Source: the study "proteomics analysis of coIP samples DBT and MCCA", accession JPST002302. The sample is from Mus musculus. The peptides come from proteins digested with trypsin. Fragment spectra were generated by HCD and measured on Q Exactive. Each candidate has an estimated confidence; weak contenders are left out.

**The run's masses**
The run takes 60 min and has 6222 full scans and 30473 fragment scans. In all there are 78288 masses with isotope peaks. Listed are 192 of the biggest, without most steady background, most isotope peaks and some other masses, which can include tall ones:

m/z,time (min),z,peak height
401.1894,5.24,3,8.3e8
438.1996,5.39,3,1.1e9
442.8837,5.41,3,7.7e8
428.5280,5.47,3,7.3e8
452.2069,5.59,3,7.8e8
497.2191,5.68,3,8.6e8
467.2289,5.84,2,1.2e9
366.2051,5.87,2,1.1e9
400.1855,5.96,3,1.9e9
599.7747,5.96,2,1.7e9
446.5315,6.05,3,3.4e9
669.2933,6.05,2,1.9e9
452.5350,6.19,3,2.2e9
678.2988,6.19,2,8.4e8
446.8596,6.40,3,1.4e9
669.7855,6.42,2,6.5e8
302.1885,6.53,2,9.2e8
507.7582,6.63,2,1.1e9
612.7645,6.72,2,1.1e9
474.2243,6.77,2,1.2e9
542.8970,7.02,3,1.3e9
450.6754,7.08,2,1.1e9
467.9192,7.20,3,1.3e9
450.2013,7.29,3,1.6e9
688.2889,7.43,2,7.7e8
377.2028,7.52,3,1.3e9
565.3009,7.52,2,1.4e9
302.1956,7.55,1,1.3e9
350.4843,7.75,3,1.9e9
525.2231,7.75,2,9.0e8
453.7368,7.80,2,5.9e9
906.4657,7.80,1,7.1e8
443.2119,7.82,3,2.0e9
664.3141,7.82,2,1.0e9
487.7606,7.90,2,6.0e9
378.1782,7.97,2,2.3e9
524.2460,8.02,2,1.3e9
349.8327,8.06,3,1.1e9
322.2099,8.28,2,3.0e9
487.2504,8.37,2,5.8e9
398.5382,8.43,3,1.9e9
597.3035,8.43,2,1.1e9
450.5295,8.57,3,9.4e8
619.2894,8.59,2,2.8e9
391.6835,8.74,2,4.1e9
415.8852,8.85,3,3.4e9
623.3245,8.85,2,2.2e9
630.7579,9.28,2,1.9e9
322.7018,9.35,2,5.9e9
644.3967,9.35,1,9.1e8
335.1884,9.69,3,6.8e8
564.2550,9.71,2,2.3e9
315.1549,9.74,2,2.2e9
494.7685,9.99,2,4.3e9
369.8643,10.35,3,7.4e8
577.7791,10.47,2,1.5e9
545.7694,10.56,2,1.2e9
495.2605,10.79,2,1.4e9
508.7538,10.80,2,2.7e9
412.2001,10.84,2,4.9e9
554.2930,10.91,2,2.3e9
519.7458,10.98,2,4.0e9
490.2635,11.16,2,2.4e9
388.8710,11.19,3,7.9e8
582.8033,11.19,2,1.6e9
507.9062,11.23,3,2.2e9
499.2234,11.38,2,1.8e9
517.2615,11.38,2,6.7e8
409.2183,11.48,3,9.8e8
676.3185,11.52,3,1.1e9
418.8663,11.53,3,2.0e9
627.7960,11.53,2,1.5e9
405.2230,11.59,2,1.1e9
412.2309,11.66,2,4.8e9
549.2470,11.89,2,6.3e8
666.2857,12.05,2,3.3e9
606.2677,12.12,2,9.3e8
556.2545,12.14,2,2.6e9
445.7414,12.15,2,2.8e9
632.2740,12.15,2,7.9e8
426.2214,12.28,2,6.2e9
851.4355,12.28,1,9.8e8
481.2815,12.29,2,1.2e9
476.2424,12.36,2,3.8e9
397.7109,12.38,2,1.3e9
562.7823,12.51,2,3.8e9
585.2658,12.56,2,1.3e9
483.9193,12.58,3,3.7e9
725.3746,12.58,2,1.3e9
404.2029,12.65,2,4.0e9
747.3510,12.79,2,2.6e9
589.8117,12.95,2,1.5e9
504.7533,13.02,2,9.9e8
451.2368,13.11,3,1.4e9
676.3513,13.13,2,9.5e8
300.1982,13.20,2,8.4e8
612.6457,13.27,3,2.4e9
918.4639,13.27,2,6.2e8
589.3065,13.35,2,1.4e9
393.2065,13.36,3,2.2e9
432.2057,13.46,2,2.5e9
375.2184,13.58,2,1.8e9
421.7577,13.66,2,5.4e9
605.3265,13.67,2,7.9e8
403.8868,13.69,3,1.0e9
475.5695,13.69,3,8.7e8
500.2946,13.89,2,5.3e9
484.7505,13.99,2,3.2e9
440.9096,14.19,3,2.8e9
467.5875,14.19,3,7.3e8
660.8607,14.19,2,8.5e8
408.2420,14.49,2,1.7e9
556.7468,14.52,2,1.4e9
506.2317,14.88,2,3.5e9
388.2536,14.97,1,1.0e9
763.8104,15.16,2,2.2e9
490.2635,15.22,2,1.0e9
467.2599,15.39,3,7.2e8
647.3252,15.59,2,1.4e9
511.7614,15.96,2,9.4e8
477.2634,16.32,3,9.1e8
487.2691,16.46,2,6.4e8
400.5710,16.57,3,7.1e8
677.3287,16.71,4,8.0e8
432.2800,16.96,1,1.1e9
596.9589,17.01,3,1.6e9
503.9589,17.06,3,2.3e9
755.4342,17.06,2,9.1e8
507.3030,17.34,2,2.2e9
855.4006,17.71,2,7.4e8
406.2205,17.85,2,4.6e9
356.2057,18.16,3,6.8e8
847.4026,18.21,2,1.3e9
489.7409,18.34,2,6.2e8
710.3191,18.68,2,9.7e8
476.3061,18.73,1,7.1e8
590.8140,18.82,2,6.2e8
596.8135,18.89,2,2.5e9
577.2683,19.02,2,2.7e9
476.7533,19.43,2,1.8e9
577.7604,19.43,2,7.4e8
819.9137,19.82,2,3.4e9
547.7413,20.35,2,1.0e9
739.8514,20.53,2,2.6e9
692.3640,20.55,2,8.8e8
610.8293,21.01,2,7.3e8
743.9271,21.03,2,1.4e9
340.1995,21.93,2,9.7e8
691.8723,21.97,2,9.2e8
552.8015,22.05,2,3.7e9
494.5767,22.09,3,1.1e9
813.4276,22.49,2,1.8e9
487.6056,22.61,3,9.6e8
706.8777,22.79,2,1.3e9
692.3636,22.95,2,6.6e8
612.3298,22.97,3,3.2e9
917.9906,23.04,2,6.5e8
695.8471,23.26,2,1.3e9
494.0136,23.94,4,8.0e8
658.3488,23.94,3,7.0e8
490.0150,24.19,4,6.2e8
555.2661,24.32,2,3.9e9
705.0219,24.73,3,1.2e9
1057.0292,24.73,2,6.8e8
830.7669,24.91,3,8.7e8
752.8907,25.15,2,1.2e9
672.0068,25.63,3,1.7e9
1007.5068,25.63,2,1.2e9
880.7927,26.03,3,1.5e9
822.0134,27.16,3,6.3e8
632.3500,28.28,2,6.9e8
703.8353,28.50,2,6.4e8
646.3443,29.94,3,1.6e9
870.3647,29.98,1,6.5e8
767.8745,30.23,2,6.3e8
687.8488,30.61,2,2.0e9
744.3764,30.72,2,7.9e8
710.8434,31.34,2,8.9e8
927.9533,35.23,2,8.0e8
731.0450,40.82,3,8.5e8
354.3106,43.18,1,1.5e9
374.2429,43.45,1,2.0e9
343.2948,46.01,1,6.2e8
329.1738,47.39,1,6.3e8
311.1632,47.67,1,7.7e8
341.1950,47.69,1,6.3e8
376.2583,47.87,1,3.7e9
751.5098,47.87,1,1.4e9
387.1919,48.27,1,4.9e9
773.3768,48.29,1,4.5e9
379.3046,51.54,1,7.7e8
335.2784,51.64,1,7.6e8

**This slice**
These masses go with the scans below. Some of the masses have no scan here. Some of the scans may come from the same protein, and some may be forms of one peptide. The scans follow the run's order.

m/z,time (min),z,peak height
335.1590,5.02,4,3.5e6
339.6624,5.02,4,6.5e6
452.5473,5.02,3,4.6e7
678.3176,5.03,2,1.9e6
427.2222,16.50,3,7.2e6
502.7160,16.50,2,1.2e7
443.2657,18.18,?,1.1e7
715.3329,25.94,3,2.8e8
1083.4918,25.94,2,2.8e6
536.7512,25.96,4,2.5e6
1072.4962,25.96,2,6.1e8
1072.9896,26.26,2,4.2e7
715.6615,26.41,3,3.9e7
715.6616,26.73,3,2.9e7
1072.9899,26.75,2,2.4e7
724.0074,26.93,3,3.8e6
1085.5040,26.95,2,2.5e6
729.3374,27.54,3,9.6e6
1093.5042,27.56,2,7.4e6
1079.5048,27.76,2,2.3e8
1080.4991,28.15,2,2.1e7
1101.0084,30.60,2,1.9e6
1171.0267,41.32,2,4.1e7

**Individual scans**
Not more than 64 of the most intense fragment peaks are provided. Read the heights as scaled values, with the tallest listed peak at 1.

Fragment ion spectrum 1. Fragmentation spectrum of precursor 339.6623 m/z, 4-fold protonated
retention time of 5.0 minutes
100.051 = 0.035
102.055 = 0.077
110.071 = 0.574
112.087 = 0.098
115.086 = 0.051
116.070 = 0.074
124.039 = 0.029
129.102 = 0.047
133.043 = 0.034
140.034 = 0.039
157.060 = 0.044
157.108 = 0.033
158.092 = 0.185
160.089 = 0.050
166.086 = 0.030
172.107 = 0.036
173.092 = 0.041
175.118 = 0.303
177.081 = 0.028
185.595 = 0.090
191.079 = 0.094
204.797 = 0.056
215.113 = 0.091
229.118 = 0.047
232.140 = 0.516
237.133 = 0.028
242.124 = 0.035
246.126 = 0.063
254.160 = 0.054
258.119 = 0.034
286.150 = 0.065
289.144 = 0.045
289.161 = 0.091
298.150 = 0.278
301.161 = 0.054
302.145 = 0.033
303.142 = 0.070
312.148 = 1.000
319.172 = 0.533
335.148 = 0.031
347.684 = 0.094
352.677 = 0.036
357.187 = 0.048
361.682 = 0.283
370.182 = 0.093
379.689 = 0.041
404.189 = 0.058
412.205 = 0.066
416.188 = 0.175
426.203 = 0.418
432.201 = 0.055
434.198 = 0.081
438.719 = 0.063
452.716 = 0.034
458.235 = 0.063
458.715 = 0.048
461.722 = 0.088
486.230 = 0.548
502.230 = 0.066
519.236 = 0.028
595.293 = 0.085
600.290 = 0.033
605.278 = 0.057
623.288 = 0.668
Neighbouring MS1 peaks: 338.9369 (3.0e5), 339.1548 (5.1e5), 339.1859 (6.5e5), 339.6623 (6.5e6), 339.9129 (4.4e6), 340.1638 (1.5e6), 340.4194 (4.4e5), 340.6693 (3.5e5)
Ion assignments: 102.055 (immonium E); 110.071 (immonium H); 112.087 (immonium R-NH3); 157.108 (y1-H2O); 158.092 (y1-NH3); 160.089 (y3²⁺); 175.118 (y1); 215.113 (y2-NH3); 229.118 (internal-VE); 232.140 (y2); 237.133 (internal-HV); 286.150 (b2); 301.161 (y3-H2O); 302.145 (y3-NH3); 303.142 (b5-H2O²⁺); 312.148 (b5²⁺); 319.172 (y3); 352.677 (b6-H2O²⁺); 357.187 (b3); 361.682 (b6²⁺); 416.188 (y4-H2O); 426.203 (b7²⁺); 434.198 (y4); 452.716 (b8-H2O²⁺); 458.235 (a4); 461.722 (b8²⁺); 486.230 (b4); 519.236 (b9²⁺); 595.293 (a5); 605.278 (b5-H2O); 623.288 (b5)
Hits:
1. REAEHVEADSGR (confident, 99%)

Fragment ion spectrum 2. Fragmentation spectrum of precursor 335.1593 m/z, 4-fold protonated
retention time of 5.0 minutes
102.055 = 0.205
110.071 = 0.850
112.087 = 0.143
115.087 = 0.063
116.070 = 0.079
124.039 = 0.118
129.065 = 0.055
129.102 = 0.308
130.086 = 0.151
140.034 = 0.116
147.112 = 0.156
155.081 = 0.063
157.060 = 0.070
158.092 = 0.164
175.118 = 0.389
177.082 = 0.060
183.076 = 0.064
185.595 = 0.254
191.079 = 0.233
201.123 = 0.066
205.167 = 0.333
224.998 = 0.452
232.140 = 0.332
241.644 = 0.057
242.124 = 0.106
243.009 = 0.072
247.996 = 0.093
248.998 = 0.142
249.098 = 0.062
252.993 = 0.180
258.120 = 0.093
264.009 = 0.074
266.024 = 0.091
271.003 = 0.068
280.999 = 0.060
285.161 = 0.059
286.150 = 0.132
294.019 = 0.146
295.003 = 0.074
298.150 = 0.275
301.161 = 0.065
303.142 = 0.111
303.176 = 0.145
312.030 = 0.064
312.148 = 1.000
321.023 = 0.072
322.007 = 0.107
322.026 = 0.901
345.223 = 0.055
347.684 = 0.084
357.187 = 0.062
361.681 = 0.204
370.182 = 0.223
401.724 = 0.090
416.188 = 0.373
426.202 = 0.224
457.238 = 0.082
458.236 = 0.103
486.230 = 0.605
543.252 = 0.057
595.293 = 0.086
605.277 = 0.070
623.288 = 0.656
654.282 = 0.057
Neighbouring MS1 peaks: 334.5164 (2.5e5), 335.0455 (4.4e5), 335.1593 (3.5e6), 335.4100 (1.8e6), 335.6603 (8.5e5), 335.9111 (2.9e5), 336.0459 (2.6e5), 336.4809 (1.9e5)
Relative to scan 1, the neutral mass is about 18.01 Da lighter. Recurring here: scan 1's b3, b4, b5, b5²⁺, b6²⁺, b7²⁺, y1 and y2. Moved by the same mass: that scan's y3 to 301.161, y4 to 416.188.
Ion assignments: 102.055 (immonium E); 110.071 (immonium H); 112.087 (immonium R-NH3); 158.092 (y1-NH3); 175.118 (y1); 232.140 (y2); 286.150 (b2); 301.161 (y3); 303.142 (b5-H2O²⁺); 312.148 (b5²⁺); 357.187 (b3); 361.681 (b6²⁺); 416.188 (y4); 426.202 (b7²⁺); 458.236 (a4); 486.230 (b4); 595.293 (a5); 605.277 (b5-H2O); 623.288 (b5)
Hits:
1. REAEHVEADS(-h2o)GR (likely, 65%)
2. REAEHVEAD(-h2o)SGR (unlikely, 25%)

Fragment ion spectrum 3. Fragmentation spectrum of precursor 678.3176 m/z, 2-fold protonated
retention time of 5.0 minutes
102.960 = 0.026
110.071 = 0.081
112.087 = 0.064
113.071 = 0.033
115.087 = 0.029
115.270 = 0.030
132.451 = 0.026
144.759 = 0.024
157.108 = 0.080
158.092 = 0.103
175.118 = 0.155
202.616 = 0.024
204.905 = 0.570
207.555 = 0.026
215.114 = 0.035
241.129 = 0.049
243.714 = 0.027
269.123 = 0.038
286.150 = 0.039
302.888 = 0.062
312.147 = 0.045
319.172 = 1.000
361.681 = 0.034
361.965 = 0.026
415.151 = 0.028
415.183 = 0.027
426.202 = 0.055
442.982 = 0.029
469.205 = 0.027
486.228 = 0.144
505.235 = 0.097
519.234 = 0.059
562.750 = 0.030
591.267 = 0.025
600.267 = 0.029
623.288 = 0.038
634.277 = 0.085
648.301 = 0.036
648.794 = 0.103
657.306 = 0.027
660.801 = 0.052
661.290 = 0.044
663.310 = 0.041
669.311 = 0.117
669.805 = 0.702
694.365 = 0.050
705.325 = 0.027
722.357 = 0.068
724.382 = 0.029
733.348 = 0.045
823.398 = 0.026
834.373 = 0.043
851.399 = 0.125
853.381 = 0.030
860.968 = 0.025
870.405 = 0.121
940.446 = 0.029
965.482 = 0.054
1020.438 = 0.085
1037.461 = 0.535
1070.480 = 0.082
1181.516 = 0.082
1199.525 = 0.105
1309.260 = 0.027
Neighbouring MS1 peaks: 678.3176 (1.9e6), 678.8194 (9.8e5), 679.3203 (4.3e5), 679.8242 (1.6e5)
The same neutral mass as scan 1, in a different charge state and at about the same time. Recurring here: scan 1's b2, b4, b5, b6²⁺, b7²⁺, b9²⁺, y1 and y3.
Ion assignments: 110.071 (immonium H); 112.087 (immonium R-NH3); 157.108 (y1-H2O); 158.092 (y1-NH3); 175.118 (y1); 215.114 (y2-NH3); 269.123 (b2-NH3); 286.150 (b2); 319.172 (y3); 361.681 (b6²⁺); 415.183 (internal-VEAD); 426.202 (b7²⁺); 469.205 (b4-NH3); 486.228 (b4); 505.235 (y5); 519.234 (b9²⁺); 562.750 (b10²⁺); 591.267 (b11²⁺); 600.267 (y11²⁺); 623.288 (b5); 634.277 (y6); 669.311 (parent-H2O²⁺); 669.805 (parent-NH3²⁺); 694.365 (a6); 705.325 (b6-NH3); 722.357 (b6); 733.348 (y7); 823.398 (a7); 834.373 (b7-NH3); 851.399 (b7); 853.381 (y8-NH3); 870.405 (y8); 1020.438 (b9-NH3); 1037.461 (b9); 1070.480 (y10); 1181.516 (b11); 1199.525 (y11)
Hits:
1. REAEHVEADSGR (confident, 99%)

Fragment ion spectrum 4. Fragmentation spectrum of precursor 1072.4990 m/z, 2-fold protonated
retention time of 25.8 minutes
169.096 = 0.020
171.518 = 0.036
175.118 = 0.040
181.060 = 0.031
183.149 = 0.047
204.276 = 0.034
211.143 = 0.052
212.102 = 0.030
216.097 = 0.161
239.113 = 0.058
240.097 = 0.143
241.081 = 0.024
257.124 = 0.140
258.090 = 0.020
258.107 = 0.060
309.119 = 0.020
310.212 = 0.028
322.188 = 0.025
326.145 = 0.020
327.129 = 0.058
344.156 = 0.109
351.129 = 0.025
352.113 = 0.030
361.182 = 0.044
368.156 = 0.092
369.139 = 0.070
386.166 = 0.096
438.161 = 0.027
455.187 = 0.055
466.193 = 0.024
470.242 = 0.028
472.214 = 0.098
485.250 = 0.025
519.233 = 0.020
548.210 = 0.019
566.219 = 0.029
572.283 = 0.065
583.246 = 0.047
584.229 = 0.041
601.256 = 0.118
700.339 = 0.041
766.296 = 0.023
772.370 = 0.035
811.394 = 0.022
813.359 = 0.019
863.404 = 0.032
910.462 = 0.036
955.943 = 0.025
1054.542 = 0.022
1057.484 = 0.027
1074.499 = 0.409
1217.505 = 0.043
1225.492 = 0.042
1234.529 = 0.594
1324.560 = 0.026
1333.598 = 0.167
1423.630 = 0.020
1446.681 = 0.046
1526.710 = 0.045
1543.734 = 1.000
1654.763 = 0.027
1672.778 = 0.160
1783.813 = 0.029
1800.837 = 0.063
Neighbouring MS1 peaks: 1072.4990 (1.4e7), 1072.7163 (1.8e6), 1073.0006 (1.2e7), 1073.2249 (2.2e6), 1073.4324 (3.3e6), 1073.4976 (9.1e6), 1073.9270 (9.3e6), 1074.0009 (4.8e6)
Ion assignments: 175.118 (y1); 183.149 (internal-PL-CO); 211.143 (internal-PL); 212.102 (internal-PN); 216.097 (b2); 240.097 (internal-QE-H2O); 257.124 (internal-QQ); 258.090 (internal-C(cam)P); 258.107 (internal-QE); 310.212 (internal-PLV); 322.188 (y2); 326.145 (b3-H2O); 327.129 (b3-NH3); 344.156 (b3); 368.156 (internal-QQE-H2O); 386.166 (internal-QQE); 455.187 (b4-NH3); 470.242 (internal-PLVC(cam)); 472.214 (b4); 485.250 (y3); 572.283 (y4); 583.246 (b5-H2O); 584.229 (b5-NH3); 601.256 (b5); 700.339 (y5); 772.370 (y12²⁺); 811.394 (b7); 863.404 (y6); 910.462 (b8); 955.943 (y15-H2O²⁺); 1074.499 (y8); 1217.505 (y9-NH3); 1234.529 (y9); 1333.598 (y10); 1446.681 (y11); 1526.710 (y12-NH3); 1543.734 (y12); 1654.763 (y13-H2O); 1672.778 (y13); 1783.813 (y14-NH3); 1800.837 (y14)
Hits:
1. SQQQEPLVC(cam)PNYQSYFR (confident, 99%)

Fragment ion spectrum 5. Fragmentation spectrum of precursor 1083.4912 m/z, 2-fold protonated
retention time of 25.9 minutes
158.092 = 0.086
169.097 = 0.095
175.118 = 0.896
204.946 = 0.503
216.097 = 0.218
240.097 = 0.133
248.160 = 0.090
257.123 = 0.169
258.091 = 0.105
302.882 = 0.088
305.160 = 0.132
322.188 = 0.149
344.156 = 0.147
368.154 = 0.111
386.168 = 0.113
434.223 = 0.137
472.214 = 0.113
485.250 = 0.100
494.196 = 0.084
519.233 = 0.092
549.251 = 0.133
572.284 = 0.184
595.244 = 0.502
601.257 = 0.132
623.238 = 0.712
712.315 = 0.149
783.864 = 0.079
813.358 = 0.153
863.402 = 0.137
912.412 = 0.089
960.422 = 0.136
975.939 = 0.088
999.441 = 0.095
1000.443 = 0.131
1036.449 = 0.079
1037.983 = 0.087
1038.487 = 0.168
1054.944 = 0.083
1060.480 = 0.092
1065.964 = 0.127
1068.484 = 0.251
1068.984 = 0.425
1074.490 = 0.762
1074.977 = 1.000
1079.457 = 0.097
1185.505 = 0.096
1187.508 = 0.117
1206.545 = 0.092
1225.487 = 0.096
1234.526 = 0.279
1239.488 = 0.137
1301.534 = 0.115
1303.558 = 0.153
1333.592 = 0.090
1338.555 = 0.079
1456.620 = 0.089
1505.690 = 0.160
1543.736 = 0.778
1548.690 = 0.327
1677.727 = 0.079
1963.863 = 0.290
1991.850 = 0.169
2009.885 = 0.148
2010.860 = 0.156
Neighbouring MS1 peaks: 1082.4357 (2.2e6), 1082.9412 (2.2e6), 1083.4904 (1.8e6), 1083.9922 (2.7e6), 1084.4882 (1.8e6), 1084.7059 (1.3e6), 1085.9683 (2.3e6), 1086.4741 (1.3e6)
Compared with scan 4, the neutral mass is about 21.98 Da heavier. Shared peaks include scan 4's y2, y3, y4, y6, y8, y9, y10 and y12. Moved by the same mass: that scan's b5 to 623.238.
Ion assignments: 158.092 (y1-NH3); 175.118 (y1); 216.097 (b2); 257.123 (internal-QQ); 258.091 (internal-C(cam)P); 305.160 (y2-NH3); 322.188 (y2); 344.156 (b3); 472.214 (b4); 485.250 (y3); 572.284 (y4); 595.244 (a5); 623.238 (b5); 863.402 (y6); 960.422 (y7-NH3); 975.939 (y15²⁺); 1074.490 (y8); 1074.977 (parent-NH3²⁺); 1234.526 (y9); 1303.558 (b11); 1333.592 (y10); 1543.736 (y12); 1677.727 (y13-NH3); 1963.863 (a16); 1991.850 (b16)
Hits:
1. SQQQEPLVC(cam)PNYQSYFR plus a sodium ion in place of a proton (+21.982 Da), site not determined (probable, 90%)

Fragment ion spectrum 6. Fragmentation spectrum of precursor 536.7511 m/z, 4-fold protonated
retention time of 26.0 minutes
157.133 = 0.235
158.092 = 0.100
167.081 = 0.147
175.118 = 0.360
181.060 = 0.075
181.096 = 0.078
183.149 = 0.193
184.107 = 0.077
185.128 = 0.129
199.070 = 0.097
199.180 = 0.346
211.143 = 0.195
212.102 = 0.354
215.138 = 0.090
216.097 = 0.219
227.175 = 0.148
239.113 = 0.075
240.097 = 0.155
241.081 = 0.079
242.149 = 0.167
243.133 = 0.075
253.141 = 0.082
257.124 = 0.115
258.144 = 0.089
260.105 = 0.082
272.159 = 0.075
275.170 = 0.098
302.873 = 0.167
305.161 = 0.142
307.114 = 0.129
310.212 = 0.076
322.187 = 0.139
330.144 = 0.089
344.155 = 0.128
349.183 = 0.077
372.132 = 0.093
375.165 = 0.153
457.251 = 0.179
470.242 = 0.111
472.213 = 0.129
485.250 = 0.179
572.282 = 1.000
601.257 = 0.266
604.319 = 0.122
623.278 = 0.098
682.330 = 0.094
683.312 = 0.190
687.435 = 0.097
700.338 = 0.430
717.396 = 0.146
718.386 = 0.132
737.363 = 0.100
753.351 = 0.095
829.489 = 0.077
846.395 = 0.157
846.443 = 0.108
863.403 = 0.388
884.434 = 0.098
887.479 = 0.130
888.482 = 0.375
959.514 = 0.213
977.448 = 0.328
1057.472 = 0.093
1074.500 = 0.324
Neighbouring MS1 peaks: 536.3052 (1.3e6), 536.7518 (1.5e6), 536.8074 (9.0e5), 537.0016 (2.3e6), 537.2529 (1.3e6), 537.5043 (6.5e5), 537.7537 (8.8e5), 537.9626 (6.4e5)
Same neutral mass as scan 4, at another charge and at about the same time. The peaks in common include that scan's b5, y1, y2, y3, y4, y5, y6 and y8.
Ion assignments: 158.092 (y1-NH3); 175.118 (y1); 183.149 (internal-PL-CO); 184.107 (internal-PN-CO); 199.070 (b2-NH3); 211.143 (internal-PL); 212.102 (internal-PN); 216.097 (b2); 257.124 (internal-QQ); 260.105 (internal-VC(cam)); 305.161 (y2-NH3); 310.212 (internal-PLV); 322.187 (y2); 344.155 (b3); 372.132 (internal-C(cam)PN); 375.165 (internal-PNY); 470.242 (internal-PLVC(cam)); 472.213 (b4); 485.250 (y3); 572.282 (y4); 601.257 (b5); 682.330 (y5-H2O); 683.312 (y5-NH3); 700.338 (y5); 863.403 (y6); 977.448 (y7); 1057.472 (y8-NH3); 1074.500 (y8)
Hits:
1. SQQQEPLVC(cam)PNYQSYFR (confident, 99%)

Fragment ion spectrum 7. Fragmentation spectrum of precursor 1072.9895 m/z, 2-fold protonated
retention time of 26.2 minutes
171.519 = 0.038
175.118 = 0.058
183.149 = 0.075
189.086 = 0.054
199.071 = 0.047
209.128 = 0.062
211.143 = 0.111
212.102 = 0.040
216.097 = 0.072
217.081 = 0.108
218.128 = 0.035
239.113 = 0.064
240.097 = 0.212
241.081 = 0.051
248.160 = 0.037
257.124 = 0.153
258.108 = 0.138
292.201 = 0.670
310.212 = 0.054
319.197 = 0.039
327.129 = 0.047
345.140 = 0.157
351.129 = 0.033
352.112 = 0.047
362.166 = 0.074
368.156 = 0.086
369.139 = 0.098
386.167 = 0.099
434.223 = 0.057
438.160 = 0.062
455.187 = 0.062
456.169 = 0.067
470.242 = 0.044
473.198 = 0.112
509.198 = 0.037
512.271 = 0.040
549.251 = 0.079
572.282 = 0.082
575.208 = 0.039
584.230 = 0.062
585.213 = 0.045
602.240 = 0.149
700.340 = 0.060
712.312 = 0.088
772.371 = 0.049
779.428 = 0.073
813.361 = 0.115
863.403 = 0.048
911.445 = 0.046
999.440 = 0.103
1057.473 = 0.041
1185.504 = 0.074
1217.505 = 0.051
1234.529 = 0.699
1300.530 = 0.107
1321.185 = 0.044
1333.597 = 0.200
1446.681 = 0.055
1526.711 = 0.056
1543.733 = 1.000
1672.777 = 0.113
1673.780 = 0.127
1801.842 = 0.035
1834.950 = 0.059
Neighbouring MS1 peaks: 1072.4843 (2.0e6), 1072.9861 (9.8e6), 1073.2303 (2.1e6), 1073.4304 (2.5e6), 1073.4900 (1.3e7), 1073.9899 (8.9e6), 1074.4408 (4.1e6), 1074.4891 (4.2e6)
Against scan 4, this peptide measures about 0.98 Da heavier. Recurring here: that scan's y5, y6, y9, y10, y11, y12, y12²⁺ and y13. Shifted by that mass: scan 4's b2 to 217.081, b3 to 345.140, b4 to 473.198, b5 to 602.240, b8 to 911.445.
Ion assignments: 175.118 (y1); 183.149 (internal-PL-CO); 189.086 (a2); 199.071 (b2-H2O); 211.143 (internal-PL); 212.102 (internal-PN); 216.097 (internal-QS); 217.081 (b2); 257.124 (internal-QQ); 258.108 (internal-Q(deam)Q); 310.212 (internal-PLV); 327.129 (b3-H2O); 345.140 (b3); 386.167 (internal-Q(deam)QQ); 455.187 (b4-H2O); 456.169 (b4-NH3); 470.242 (internal-PLVC(cam)); 473.198 (b4); 572.282 (y4); 584.230 (b5-H2O); 585.213 (b5-NH3); 602.240 (b5); 700.340 (y5); 772.371 (y12²⁺); 863.403 (y6); 911.445 (b8); 1057.473 (y8-NH3); 1217.505 (y9-NH3); 1234.529 (y9); 1333.597 (y10); 1446.681 (y11); 1526.711 (y12-NH3); 1543.733 (y12); 1672.777 (y13); 1673.780 (y13 iso1)
Hits:
1. SQ(deam)QQEPLVC(cam)PNYQSYFR (possible, 60%)
2. SQQ(deam)QEPLVC(cam)PNYQSYFR (unlikely, 35%)

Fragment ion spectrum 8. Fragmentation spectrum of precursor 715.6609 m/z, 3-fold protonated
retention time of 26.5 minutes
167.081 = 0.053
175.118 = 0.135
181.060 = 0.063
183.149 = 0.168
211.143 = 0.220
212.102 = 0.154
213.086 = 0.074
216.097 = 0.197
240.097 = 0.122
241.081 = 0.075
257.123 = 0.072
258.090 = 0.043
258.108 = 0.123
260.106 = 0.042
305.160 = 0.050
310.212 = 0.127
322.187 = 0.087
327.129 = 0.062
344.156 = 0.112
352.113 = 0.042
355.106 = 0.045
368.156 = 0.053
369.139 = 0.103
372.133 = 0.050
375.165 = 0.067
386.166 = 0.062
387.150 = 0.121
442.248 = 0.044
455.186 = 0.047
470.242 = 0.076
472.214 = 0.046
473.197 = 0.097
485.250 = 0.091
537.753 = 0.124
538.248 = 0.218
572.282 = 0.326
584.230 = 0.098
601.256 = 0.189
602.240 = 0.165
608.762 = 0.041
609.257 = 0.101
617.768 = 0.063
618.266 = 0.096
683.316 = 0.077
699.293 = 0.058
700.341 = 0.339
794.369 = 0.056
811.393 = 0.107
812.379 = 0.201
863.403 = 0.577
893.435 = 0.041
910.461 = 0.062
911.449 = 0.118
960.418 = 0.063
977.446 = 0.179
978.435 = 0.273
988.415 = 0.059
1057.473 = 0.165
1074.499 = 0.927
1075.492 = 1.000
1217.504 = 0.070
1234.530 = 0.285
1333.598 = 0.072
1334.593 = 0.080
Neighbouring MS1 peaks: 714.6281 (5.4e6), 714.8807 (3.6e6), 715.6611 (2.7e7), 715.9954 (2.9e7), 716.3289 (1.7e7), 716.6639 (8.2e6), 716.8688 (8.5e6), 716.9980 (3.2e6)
Compared with scan 4, the neutral mass is about 0.98 Da heavier. The peaks in common include scan 4's y2, y3, y4, y5, y6, y8, y9 and y10. Shifted by that mass: that scan's b4 to 473.197, b5 to 602.240, b7 to 812.379, b8 to 911.449.
Ion assignments: 175.118 (y1); 183.149 (internal-PL-CO); 211.143 (internal-PL); 212.102 (internal-PN); 216.097 (b2); 257.123 (internal-QQ); 258.090 (internal-C(cam)P); 258.108 (internal-QQ(deam)); 260.106 (internal-VC(cam)); 305.160 (y2-NH3); 310.212 (internal-PLV); 322.187 (y2); 327.129 (b3-NH3); 344.156 (b3); 369.139 (internal-QQ(deam)E-H2O); 372.133 (internal-C(cam)PN); 375.165 (internal-PNY); 386.166 (internal-QQQ(deam)); 387.150 (internal-QQ(deam)E); 455.186 (b4-H2O); 470.242 (internal-PLVC(cam)); 473.197 (b4); 485.250 (y3); 537.753 (y8²⁺); 572.282 (y4); 584.230 (b5-H2O); 602.240 (b5); 608.762 (y9-H2O²⁺); 609.257 (y9-NH3²⁺); 617.768 (y9²⁺); 683.316 (y5-NH3); 699.293 (b6); 700.341 (y5); 794.369 (b7-H2O); 812.379 (b7); 863.403 (y6); 893.435 (b8-H2O); 911.449 (b8); 960.418 (y7-NH3); 977.446 (y7); 1057.473 (y8-NH3); 1074.499 (y8); 1217.504 (y9-NH3); 1234.530 (y9); 1333.598 (y10); 1334.593 (y10 iso1)
Hits:
1. SQQQ(deam)EPLVC(cam)PNYQSYFR (probable, 90%)
2. SQQ(deam)QEPLVC(cam)PNYQSYFR (unlikely, 5%)

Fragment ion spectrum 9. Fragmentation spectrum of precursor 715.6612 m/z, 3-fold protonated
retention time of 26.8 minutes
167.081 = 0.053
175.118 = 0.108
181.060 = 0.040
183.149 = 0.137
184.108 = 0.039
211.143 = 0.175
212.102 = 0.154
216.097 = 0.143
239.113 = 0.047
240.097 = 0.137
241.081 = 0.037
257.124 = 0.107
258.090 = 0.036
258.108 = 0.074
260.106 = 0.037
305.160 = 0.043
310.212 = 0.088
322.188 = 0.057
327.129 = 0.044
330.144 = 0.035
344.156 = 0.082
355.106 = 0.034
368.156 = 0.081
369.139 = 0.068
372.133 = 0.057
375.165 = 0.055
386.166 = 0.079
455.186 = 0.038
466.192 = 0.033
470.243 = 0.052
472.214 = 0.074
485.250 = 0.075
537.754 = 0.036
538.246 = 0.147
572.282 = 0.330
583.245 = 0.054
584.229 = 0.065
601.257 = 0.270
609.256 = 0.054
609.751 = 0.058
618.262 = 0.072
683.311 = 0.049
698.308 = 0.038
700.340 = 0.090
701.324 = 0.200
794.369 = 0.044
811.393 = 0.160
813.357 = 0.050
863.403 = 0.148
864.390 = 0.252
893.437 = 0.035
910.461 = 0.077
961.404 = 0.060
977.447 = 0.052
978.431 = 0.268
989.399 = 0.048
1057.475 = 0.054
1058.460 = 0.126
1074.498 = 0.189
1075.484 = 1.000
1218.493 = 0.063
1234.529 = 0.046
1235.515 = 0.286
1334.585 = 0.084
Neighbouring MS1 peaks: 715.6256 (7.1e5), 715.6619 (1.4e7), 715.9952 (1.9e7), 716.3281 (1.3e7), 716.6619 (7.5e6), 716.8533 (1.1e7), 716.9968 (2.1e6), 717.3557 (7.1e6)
The same precursor as scan 8 and at about the same time. A modification may sit on another residue here, which would move the fragments between the two sites. Recurring here: that scan's b2, b3, y1, y2, y3 and y4.
Ion assignments: 175.118 (y1); 183.149 (internal-PL-CO); 184.108 (internal-PN-CO); 211.143 (internal-PL); 212.102 (internal-PN); 216.097 (b2); 240.097 (internal-QE-H2O); 257.124 (internal-QQ); 258.090 (internal-C(cam)P); 258.108 (internal-QE); 260.106 (internal-VC(cam)); 305.160 (y2-NH3); 310.212 (internal-PLV); 322.188 (y2); 327.129 (b3-NH3); 344.156 (b3); 368.156 (internal-QQE-H2O); 372.133 (internal-C(cam)PN); 375.165 (internal-PNY); 386.166 (internal-QQE); 455.186 (b4-NH3); 470.243 (internal-PLVC(cam)); 472.214 (b4); 485.250 (y3); 538.246 (y8²⁺); 572.282 (y4); 583.245 (b5-H2O); 584.229 (b5-NH3); 601.257 (b5); 609.256 (y9-H2O²⁺); 609.751 (y9-NH3²⁺); 618.262 (y9²⁺); 683.311 (y5-H2O); 698.308 (b6); 701.324 (y5); 794.369 (b7-NH3); 811.393 (b7); 864.390 (y6); 893.437 (b8-NH3); 910.461 (b8); 961.404 (y7-NH3); 978.431 (y7); 1057.475 (y8-H2O); 1058.460 (y8-NH3); 1075.484 (y8); 1218.493 (y9-NH3); 1235.515 (y9); 1334.585 (y10)
Hits:
1. SQQQEPLVC(cam)PNYQ(deam)SYFR (possible, 60%)
2. SQQQEPLVC(cam)PN(deam)YQSYFR (unlikely, 35%)

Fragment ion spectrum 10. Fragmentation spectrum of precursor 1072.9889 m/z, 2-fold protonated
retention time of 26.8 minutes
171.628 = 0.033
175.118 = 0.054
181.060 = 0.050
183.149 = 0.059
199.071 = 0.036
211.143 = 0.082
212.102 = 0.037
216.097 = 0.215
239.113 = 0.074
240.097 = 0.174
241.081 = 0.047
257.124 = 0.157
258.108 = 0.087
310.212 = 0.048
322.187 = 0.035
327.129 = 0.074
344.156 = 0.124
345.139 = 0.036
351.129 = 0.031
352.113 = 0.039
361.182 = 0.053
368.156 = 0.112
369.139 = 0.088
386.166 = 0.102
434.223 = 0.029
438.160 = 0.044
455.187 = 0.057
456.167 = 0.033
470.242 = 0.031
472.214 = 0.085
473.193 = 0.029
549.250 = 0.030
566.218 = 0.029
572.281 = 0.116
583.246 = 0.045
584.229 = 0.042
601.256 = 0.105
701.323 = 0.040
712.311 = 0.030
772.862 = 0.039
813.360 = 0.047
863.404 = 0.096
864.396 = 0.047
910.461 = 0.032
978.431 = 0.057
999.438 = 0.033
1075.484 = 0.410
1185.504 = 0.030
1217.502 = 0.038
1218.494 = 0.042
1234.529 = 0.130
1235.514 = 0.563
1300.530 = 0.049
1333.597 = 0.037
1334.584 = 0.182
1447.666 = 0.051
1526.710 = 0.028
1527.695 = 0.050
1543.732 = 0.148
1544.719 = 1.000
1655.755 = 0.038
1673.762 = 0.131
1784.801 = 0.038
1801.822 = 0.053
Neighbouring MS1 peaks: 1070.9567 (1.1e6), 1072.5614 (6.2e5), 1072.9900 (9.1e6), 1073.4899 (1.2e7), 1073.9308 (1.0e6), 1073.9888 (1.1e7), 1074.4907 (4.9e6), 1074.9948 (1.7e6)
Same neutral mass as scan 8, at another charge and at about the same time. A modification may sit on another residue here, which would move the fragments between the two sites. Shared peaks include scan 8's b2, b3, y1, y2 and y4.
Ion assignments: 175.118 (y1); 183.149 (internal-PL-CO); 199.071 (b2-NH3); 211.143 (internal-PL); 212.102 (internal-PN); 216.097 (b2); 240.097 (internal-QE-H2O); 257.124 (internal-QQ); 258.108 (internal-QE); 310.212 (internal-PLV); 322.187 (y2); 327.129 (b3-NH3); 344.156 (b3); 368.156 (internal-QQE-H2O); 386.166 (internal-QQE); 455.187 (b4-NH3); 470.242 (internal-PLVC(cam)); 472.214 (b4); 572.281 (y4); 583.246 (b5-H2O); 584.229 (b5-NH3); 601.256 (b5); 701.323 (y5); 772.862 (y12²⁺); 864.396 (y6); 910.461 (b8); 978.431 (y7); 1075.484 (y8); 1217.502 (y9-H2O); 1218.494 (y9-NH3); 1235.514 (y9); 1334.584 (y10); 1447.666 (y11); 1526.710 (y12-H2O); 1527.695 (y12-NH3); 1544.719 (y12); 1655.755 (y13-H2O); 1673.762 (y13); 1784.801 (y14-NH3); 1801.822 (y14)
Hits:
1. SQQQEPLVC(cam)PNYQ(deam)SYFR (likely, 80%)
2. SQQQEPLVC(cam)PN(deam)YQSYFR (unlikely, 20%)

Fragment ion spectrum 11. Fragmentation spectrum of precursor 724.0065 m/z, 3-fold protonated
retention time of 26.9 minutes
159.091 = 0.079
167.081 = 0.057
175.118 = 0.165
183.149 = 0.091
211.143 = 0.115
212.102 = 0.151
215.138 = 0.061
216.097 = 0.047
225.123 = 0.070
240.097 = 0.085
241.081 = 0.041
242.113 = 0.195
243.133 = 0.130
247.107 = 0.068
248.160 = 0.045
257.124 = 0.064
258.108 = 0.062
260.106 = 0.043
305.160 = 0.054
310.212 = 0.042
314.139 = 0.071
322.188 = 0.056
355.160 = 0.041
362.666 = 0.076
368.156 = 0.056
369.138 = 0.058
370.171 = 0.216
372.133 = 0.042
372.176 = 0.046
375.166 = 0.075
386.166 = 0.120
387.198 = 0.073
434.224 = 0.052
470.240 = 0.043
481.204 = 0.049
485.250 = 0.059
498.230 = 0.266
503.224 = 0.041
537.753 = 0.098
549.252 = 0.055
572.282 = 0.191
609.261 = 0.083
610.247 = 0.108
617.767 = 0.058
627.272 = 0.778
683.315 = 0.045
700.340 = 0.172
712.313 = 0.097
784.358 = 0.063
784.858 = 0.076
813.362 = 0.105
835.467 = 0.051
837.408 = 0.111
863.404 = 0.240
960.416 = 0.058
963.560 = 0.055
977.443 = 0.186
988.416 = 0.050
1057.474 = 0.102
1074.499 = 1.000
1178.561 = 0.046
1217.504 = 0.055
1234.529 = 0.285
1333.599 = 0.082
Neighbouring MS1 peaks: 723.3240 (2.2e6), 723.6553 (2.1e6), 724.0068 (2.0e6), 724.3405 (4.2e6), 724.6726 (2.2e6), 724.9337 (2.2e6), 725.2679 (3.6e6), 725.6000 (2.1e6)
Relative to scan 4, this peptide measures about 26.01 Da heavier. The peaks in common include that scan's y2, y3, y4, y5, y6, y8, y9 and y10. Moved by the same mass: scan 4's b2 to 242.113, b3 to 370.171, b4 to 498.230, b5 to 627.272, b7 to 837.408.
Ion assignments: 175.118 (y1); 183.149 (internal-PL-CO); 211.143 (internal-PL); 212.102 (internal-PN); 216.097 (internal-QS); 240.097 (internal-QE-H2O); 242.113 (b2); 257.124 (internal-QQ); 258.108 (internal-QE); 260.106 (internal-VC(cam)); 305.160 (y2-NH3); 310.212 (internal-PLV); 322.188 (y2); 355.160 (internal-QEP); 368.156 (internal-QQE-H2O); 370.171 (b3); 372.133 (internal-C(cam)PN); 375.166 (internal-PNY); 386.166 (internal-QQE); 470.240 (internal-PLVC(cam)); 481.204 (b4-NH3); 485.250 (y3); 498.230 (b4); 503.224 (internal-PNYQ); 537.753 (y8²⁺); 572.282 (y4); 609.261 (b5-H2O); 610.247 (b5-NH3); 617.767 (y9²⁺); 627.272 (b5); 683.315 (y5-NH3); 700.340 (y5); 837.408 (b7); 863.404 (y6); 960.416 (y7-NH3); 977.443 (y7); 1057.474 (y8-NH3); 1074.499 (y8); 1217.504 (y9-NH3); 1234.529 (y9); 1333.599 (y10)
Hits:
1. (+26)-SQQQEPLVC(cam)PNYQSYFR (probable, 85%)

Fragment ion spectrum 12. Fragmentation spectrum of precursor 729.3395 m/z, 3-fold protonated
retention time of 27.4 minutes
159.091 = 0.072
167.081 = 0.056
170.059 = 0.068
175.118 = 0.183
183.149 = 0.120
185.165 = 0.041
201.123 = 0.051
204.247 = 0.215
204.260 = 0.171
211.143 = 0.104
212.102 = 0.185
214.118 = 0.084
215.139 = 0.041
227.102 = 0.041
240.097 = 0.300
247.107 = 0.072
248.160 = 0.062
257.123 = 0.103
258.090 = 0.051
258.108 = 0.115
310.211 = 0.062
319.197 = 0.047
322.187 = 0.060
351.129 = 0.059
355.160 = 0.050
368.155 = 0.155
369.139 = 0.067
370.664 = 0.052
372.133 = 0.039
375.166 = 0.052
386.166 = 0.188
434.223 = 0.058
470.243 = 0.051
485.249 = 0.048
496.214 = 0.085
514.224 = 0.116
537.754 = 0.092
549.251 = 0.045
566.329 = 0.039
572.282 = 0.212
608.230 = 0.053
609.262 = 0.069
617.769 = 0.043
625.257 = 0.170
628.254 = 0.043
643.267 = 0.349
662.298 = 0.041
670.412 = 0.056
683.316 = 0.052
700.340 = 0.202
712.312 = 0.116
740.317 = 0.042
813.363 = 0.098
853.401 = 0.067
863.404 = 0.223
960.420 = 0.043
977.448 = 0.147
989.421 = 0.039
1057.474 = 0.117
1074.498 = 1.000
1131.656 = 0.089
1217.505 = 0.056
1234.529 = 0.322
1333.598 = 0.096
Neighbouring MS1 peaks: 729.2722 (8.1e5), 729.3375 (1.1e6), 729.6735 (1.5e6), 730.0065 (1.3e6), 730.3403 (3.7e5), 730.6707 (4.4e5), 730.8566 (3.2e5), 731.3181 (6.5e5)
Against scan 4, the neutral mass is about 42.01 Da heavier. Shared peaks include that scan's y2, y3, y4, y5, y6, y8, y9 and y10. Shifted by that mass: scan 4's b2 to 258.108, b3 to 386.166, b4 to 514.224, b5 to 643.267, b7 to 853.401.
Ion assignments: 175.118 (y1); 183.149 (internal-PL-CO); 211.143 (internal-PL); 212.102 (internal-PN); 227.102 (internal-EP); 240.097 (b2-H2O); 257.123 (internal-QQ); 258.090 (internal-C(cam)P); 258.108 (b2); 310.211 (internal-PLV); 322.187 (y2); 355.160 (internal-QEP); 368.155 (b3-H2O); 369.139 (b3-NH3); 372.133 (internal-C(cam)PN); 375.166 (internal-PNY); 386.166 (b3); 470.243 (internal-PLVC(cam)); 485.249 (y3); 496.214 (b4-H2O); 514.224 (b4); 537.754 (y8²⁺); 572.282 (y4); 617.769 (y9²⁺); 625.257 (b5-H2O); 643.267 (b5); 683.316 (y5-NH3); 700.340 (y5); 740.317 (b6); 853.401 (b7); 863.404 (y6); 960.420 (y7-NH3); 977.448 (y7); 1057.474 (y8-NH3); 1074.498 (y8); 1217.505 (y9-NH3); 1234.529 (y9); 1333.598 (y10)
Hits:
1. (ac)-SQQQEPLVC(cam)PNYQSYFR (probable, 85%)

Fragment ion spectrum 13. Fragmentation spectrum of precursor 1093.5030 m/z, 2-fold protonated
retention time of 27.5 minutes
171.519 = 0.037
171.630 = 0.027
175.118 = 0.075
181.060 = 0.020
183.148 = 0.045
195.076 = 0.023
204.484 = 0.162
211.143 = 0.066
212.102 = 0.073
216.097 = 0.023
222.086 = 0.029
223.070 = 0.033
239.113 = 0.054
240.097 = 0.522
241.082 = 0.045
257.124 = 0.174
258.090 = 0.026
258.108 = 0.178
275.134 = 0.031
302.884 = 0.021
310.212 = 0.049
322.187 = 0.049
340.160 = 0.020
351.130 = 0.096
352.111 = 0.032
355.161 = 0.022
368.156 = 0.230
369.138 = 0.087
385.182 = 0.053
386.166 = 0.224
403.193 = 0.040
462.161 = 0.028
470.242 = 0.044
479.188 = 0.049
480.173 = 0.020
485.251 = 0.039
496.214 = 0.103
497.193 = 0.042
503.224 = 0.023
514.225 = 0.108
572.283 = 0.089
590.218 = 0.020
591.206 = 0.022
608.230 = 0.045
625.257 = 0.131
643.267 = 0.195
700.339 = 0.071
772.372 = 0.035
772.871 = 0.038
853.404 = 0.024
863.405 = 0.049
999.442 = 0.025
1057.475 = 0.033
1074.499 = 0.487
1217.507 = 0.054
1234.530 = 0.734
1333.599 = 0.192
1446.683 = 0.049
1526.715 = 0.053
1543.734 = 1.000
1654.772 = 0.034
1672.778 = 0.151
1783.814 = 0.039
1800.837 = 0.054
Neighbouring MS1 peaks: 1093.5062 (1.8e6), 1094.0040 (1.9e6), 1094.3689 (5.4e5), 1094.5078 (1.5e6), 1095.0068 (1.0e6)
Same neutral mass as scan 12, at another charge and at about the same time. Recurring here: scan 12's y2, y3, y4, y5, y6, y8, y9 and y10.
Ion assignments: 175.118 (y1); 183.148 (internal-PL-CO); 211.143 (internal-PL); 212.102 (internal-PN); 216.097 (internal-QS); 240.097 (b2-H2O); 241.082 (b2-NH3); 257.124 (internal-QQ); 258.090 (internal-C(cam)P); 258.108 (b2); 310.212 (internal-PLV); 322.187 (y2); 355.161 (internal-QEP); 368.156 (b3-H2O); 369.138 (b3-NH3); 385.182 (internal-QQQ); 386.166 (b3); 470.242 (internal-PLVC(cam)); 485.251 (y3); 496.214 (b4-H2O); 497.193 (b4-NH3); 503.224 (internal-PNYQ); 514.225 (b4); 572.283 (y4); 625.257 (b5-H2O); 643.267 (b5); 700.339 (y5); 772.372 (y12²⁺); 772.871 (y12²⁺ iso1); 853.404 (b7); 863.405 (y6); 1057.475 (y8-NH3); 1074.499 (y8); 1217.507 (y9-NH3); 1234.530 (y9); 1333.599 (y10); 1446.683 (y11); 1526.715 (y12-NH3); 1543.734 (y12); 1654.772 (y13-H2O); 1672.778 (y13); 1783.814 (y14-NH3); 1800.837 (y14)
Hits:
1. (ac)-SQQQEPLVC(cam)PNYQSYFR (probable, 85%)

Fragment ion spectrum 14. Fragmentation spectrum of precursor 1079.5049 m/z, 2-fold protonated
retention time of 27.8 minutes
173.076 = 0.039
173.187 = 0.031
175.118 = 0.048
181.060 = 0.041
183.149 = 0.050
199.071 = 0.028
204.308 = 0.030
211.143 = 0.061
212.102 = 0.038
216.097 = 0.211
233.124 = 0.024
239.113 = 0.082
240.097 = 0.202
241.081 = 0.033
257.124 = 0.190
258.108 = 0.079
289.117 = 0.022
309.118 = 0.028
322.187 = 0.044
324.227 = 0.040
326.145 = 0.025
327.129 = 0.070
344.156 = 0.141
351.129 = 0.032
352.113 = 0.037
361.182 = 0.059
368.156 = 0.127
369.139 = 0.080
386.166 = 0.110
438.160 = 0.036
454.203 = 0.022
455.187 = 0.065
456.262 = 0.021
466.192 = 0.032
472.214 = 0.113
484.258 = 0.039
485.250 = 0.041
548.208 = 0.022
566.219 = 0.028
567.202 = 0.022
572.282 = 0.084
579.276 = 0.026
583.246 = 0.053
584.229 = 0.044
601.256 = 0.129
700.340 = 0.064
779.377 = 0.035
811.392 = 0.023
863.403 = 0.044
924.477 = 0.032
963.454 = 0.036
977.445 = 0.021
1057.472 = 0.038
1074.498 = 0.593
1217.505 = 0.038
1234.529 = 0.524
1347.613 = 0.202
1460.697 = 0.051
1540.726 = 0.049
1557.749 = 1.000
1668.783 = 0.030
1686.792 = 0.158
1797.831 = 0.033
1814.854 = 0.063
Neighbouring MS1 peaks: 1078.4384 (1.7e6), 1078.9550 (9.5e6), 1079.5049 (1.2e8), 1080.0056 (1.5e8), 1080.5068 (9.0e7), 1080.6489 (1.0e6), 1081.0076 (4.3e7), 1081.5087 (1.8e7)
Compared with scan 4, this peptide measures about 14.01 Da heavier. Shared peaks include scan 4's b7, y1, y2, y3, y4, y5, y6 and y8. Moved by the same mass, divided by the ion's charge: scan 4's y10 to 1347.613, y11 to 1460.697, y12 to 1557.749, y12²⁺ to 779.377, y13 to 1686.792.
Ion assignments: 175.118 (y1); 183.149 (internal-PL-CO); 199.071 (b2-NH3); 211.143 (internal-PL); 212.102 (internal-PN); 216.097 (b2); 240.097 (internal-QE-H2O); 257.124 (internal-QQ); 258.108 (internal-QE); 322.187 (y2); 326.145 (b3-H2O); 327.129 (b3-NH3); 344.156 (b3); 368.156 (internal-QQE-H2O); 386.166 (internal-QQE); 454.203 (b4-H2O); 455.187 (b4-NH3); 472.214 (b4); 484.258 (internal-PLVC(pam)); 485.250 (y3); 572.282 (y4); 583.246 (b5-H2O); 584.229 (b5-NH3); 601.256 (b5); 700.340 (y5); 779.377 (y12²⁺); 811.392 (b7); 863.403 (y6); 977.445 (y7); 1057.472 (y8-NH3); 1074.498 (y8); 1347.613 (y10); 1460.697 (y11); 1540.726 (y12-NH3); 1557.749 (y12); 1668.783 (y13-H2O); 1686.792 (y13); 1797.831 (y14-NH3); 1814.854 (y14)
Hits:
1. SQQQEPLVC(pam)PNYQSYFR (likely, 75%)

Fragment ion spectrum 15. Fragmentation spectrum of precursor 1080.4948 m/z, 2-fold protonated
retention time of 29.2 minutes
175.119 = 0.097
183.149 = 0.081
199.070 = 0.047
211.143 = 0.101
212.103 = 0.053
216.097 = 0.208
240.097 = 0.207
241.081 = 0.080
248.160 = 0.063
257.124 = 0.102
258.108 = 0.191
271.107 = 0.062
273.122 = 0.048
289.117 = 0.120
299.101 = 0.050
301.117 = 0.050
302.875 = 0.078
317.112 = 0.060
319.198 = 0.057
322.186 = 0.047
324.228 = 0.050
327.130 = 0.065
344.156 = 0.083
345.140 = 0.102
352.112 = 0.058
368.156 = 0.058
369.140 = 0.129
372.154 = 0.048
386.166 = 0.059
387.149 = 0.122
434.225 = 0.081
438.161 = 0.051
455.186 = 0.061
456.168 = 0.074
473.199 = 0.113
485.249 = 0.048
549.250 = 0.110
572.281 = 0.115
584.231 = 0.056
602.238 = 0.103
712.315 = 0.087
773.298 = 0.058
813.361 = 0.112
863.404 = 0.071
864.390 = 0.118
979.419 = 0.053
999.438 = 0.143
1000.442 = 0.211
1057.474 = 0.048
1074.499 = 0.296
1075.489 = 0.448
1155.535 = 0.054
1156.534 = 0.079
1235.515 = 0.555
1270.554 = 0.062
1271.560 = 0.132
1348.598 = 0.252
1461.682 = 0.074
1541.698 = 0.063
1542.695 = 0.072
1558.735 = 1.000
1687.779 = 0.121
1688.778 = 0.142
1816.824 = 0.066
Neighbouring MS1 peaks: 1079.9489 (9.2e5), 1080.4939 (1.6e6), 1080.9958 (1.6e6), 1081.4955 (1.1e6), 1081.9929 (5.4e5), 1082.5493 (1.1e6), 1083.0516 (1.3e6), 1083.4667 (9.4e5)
Against scan 4, the neutral mass is about 15.99 Da heavier. The peaks in common include scan 4's b2, b3, y1, y2, y3, y4, y6 and y8. Moved by the same mass: that scan's y13 to 1688.778, y14 to 1816.824.
Ion assignments: 175.119 (y1); 199.070 (b2-NH3); 216.097 (b2); 322.186 (y2); 327.130 (b3-NH3); 344.156 (b3); 368.156 (internal-QQE-H2O); 386.166 (internal-QQE); 455.186 (b4-NH3); 485.249 (y3); 572.281 (y4); 584.231 (b5-NH3); 863.404 (y6); 1057.474 (y8-NH3); 1074.499 (y8); 1542.695 (y12-NH3); 1688.778 (y13); 1816.824 (y14)
Hits:
1. SQQQEP(ox)LVC(cam)PNYQSYFR (likely, 70%)

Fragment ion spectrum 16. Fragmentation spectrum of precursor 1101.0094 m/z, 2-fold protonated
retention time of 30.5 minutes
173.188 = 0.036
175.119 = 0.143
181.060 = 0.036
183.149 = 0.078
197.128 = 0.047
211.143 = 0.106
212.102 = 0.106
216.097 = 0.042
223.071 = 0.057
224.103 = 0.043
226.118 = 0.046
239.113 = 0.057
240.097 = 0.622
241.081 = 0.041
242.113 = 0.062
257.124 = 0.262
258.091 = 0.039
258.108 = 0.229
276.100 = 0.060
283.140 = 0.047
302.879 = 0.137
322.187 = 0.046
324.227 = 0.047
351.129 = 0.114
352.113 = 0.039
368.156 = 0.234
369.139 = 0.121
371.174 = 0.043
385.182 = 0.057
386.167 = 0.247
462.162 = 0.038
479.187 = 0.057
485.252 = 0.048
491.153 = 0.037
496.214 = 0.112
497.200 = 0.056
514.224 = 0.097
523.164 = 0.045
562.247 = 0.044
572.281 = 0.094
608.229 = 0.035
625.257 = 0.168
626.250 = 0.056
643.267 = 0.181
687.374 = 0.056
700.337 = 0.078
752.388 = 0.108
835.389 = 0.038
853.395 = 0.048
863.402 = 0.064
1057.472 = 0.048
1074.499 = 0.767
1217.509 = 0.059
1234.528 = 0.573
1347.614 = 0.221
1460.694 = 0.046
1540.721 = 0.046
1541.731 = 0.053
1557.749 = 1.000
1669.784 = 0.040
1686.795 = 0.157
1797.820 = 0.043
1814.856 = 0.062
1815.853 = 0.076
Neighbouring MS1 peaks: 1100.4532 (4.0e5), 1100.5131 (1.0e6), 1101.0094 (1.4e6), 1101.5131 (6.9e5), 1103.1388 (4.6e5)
Relative to scan 4, this peptide measures about 57.02 Da heavier. The peaks in common include that scan's y1, y2, y3, y4, y5, y6, y8 and y9.
Ion assignments: 175.119 (y1); 216.097 (b2); 322.187 (y2); 385.182 (internal-QQQ); 485.252 (y3); 572.281 (y4); 700.337 (y5); 863.402 (y6); 1074.499 (y8); 1217.509 (y9-NH3); 1234.528 (y9)
Hits:
1. SQQQE(cam)PLVC(cam)PNYQSYFR (possible, 55%)
2. (cam)-SQQQEPLVC(cam)PNYQSYFR (unlikely, 10%)

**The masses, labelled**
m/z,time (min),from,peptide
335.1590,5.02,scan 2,REAEHVEADS(-h2o)GR (site uncertain)
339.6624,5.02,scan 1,REAEHVEADSGR
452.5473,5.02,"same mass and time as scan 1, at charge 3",REAEHVEADSGR
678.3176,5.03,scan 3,REAEHVEADSGR
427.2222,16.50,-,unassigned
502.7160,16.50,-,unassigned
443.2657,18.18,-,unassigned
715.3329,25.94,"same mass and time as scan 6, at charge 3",SQQQEPLVC(cam)PNYQSYFR
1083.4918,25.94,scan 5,SQQQEPLVC(cam)PNYQSYFR + a sodium ion in place of a proton (+21.982 Da) (site open)
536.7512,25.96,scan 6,SQQQEPLVC(cam)PNYQSYFR
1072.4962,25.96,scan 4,SQQQEPLVC(cam)PNYQSYFR
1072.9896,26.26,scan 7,SQ(deam)QQEPLVC(cam)PNYQSYFR (site uncertain)
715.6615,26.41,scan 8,SQQQ(deam)EPLVC(cam)PNYQSYFR (site uncertain)
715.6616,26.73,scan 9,SQQQEPLVC(cam)PNYQ(deam)SYFR (site uncertain)
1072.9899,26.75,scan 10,SQQQEPLVC(cam)PNYQ(deam)SYFR (site uncertain)
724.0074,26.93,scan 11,(+26)-SQQQEPLVC(cam)PNYQSYFR
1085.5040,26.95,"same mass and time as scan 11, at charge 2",(+26)-SQQQEPLVC(cam)PNYQSYFR
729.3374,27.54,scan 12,(ac)-SQQQEPLVC(cam)PNYQSYFR
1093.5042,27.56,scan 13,(ac)-SQQQEPLVC(cam)PNYQSYFR
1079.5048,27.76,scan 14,SQQQEPLVC(pam)PNYQSYFR (uncertain)
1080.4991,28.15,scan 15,SQQQEP(ox)LVC(cam)PNYQSYFR (uncertain)
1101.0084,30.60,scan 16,SQQQE(cam)PLVC(cam)PNYQSYFR (uncertain)
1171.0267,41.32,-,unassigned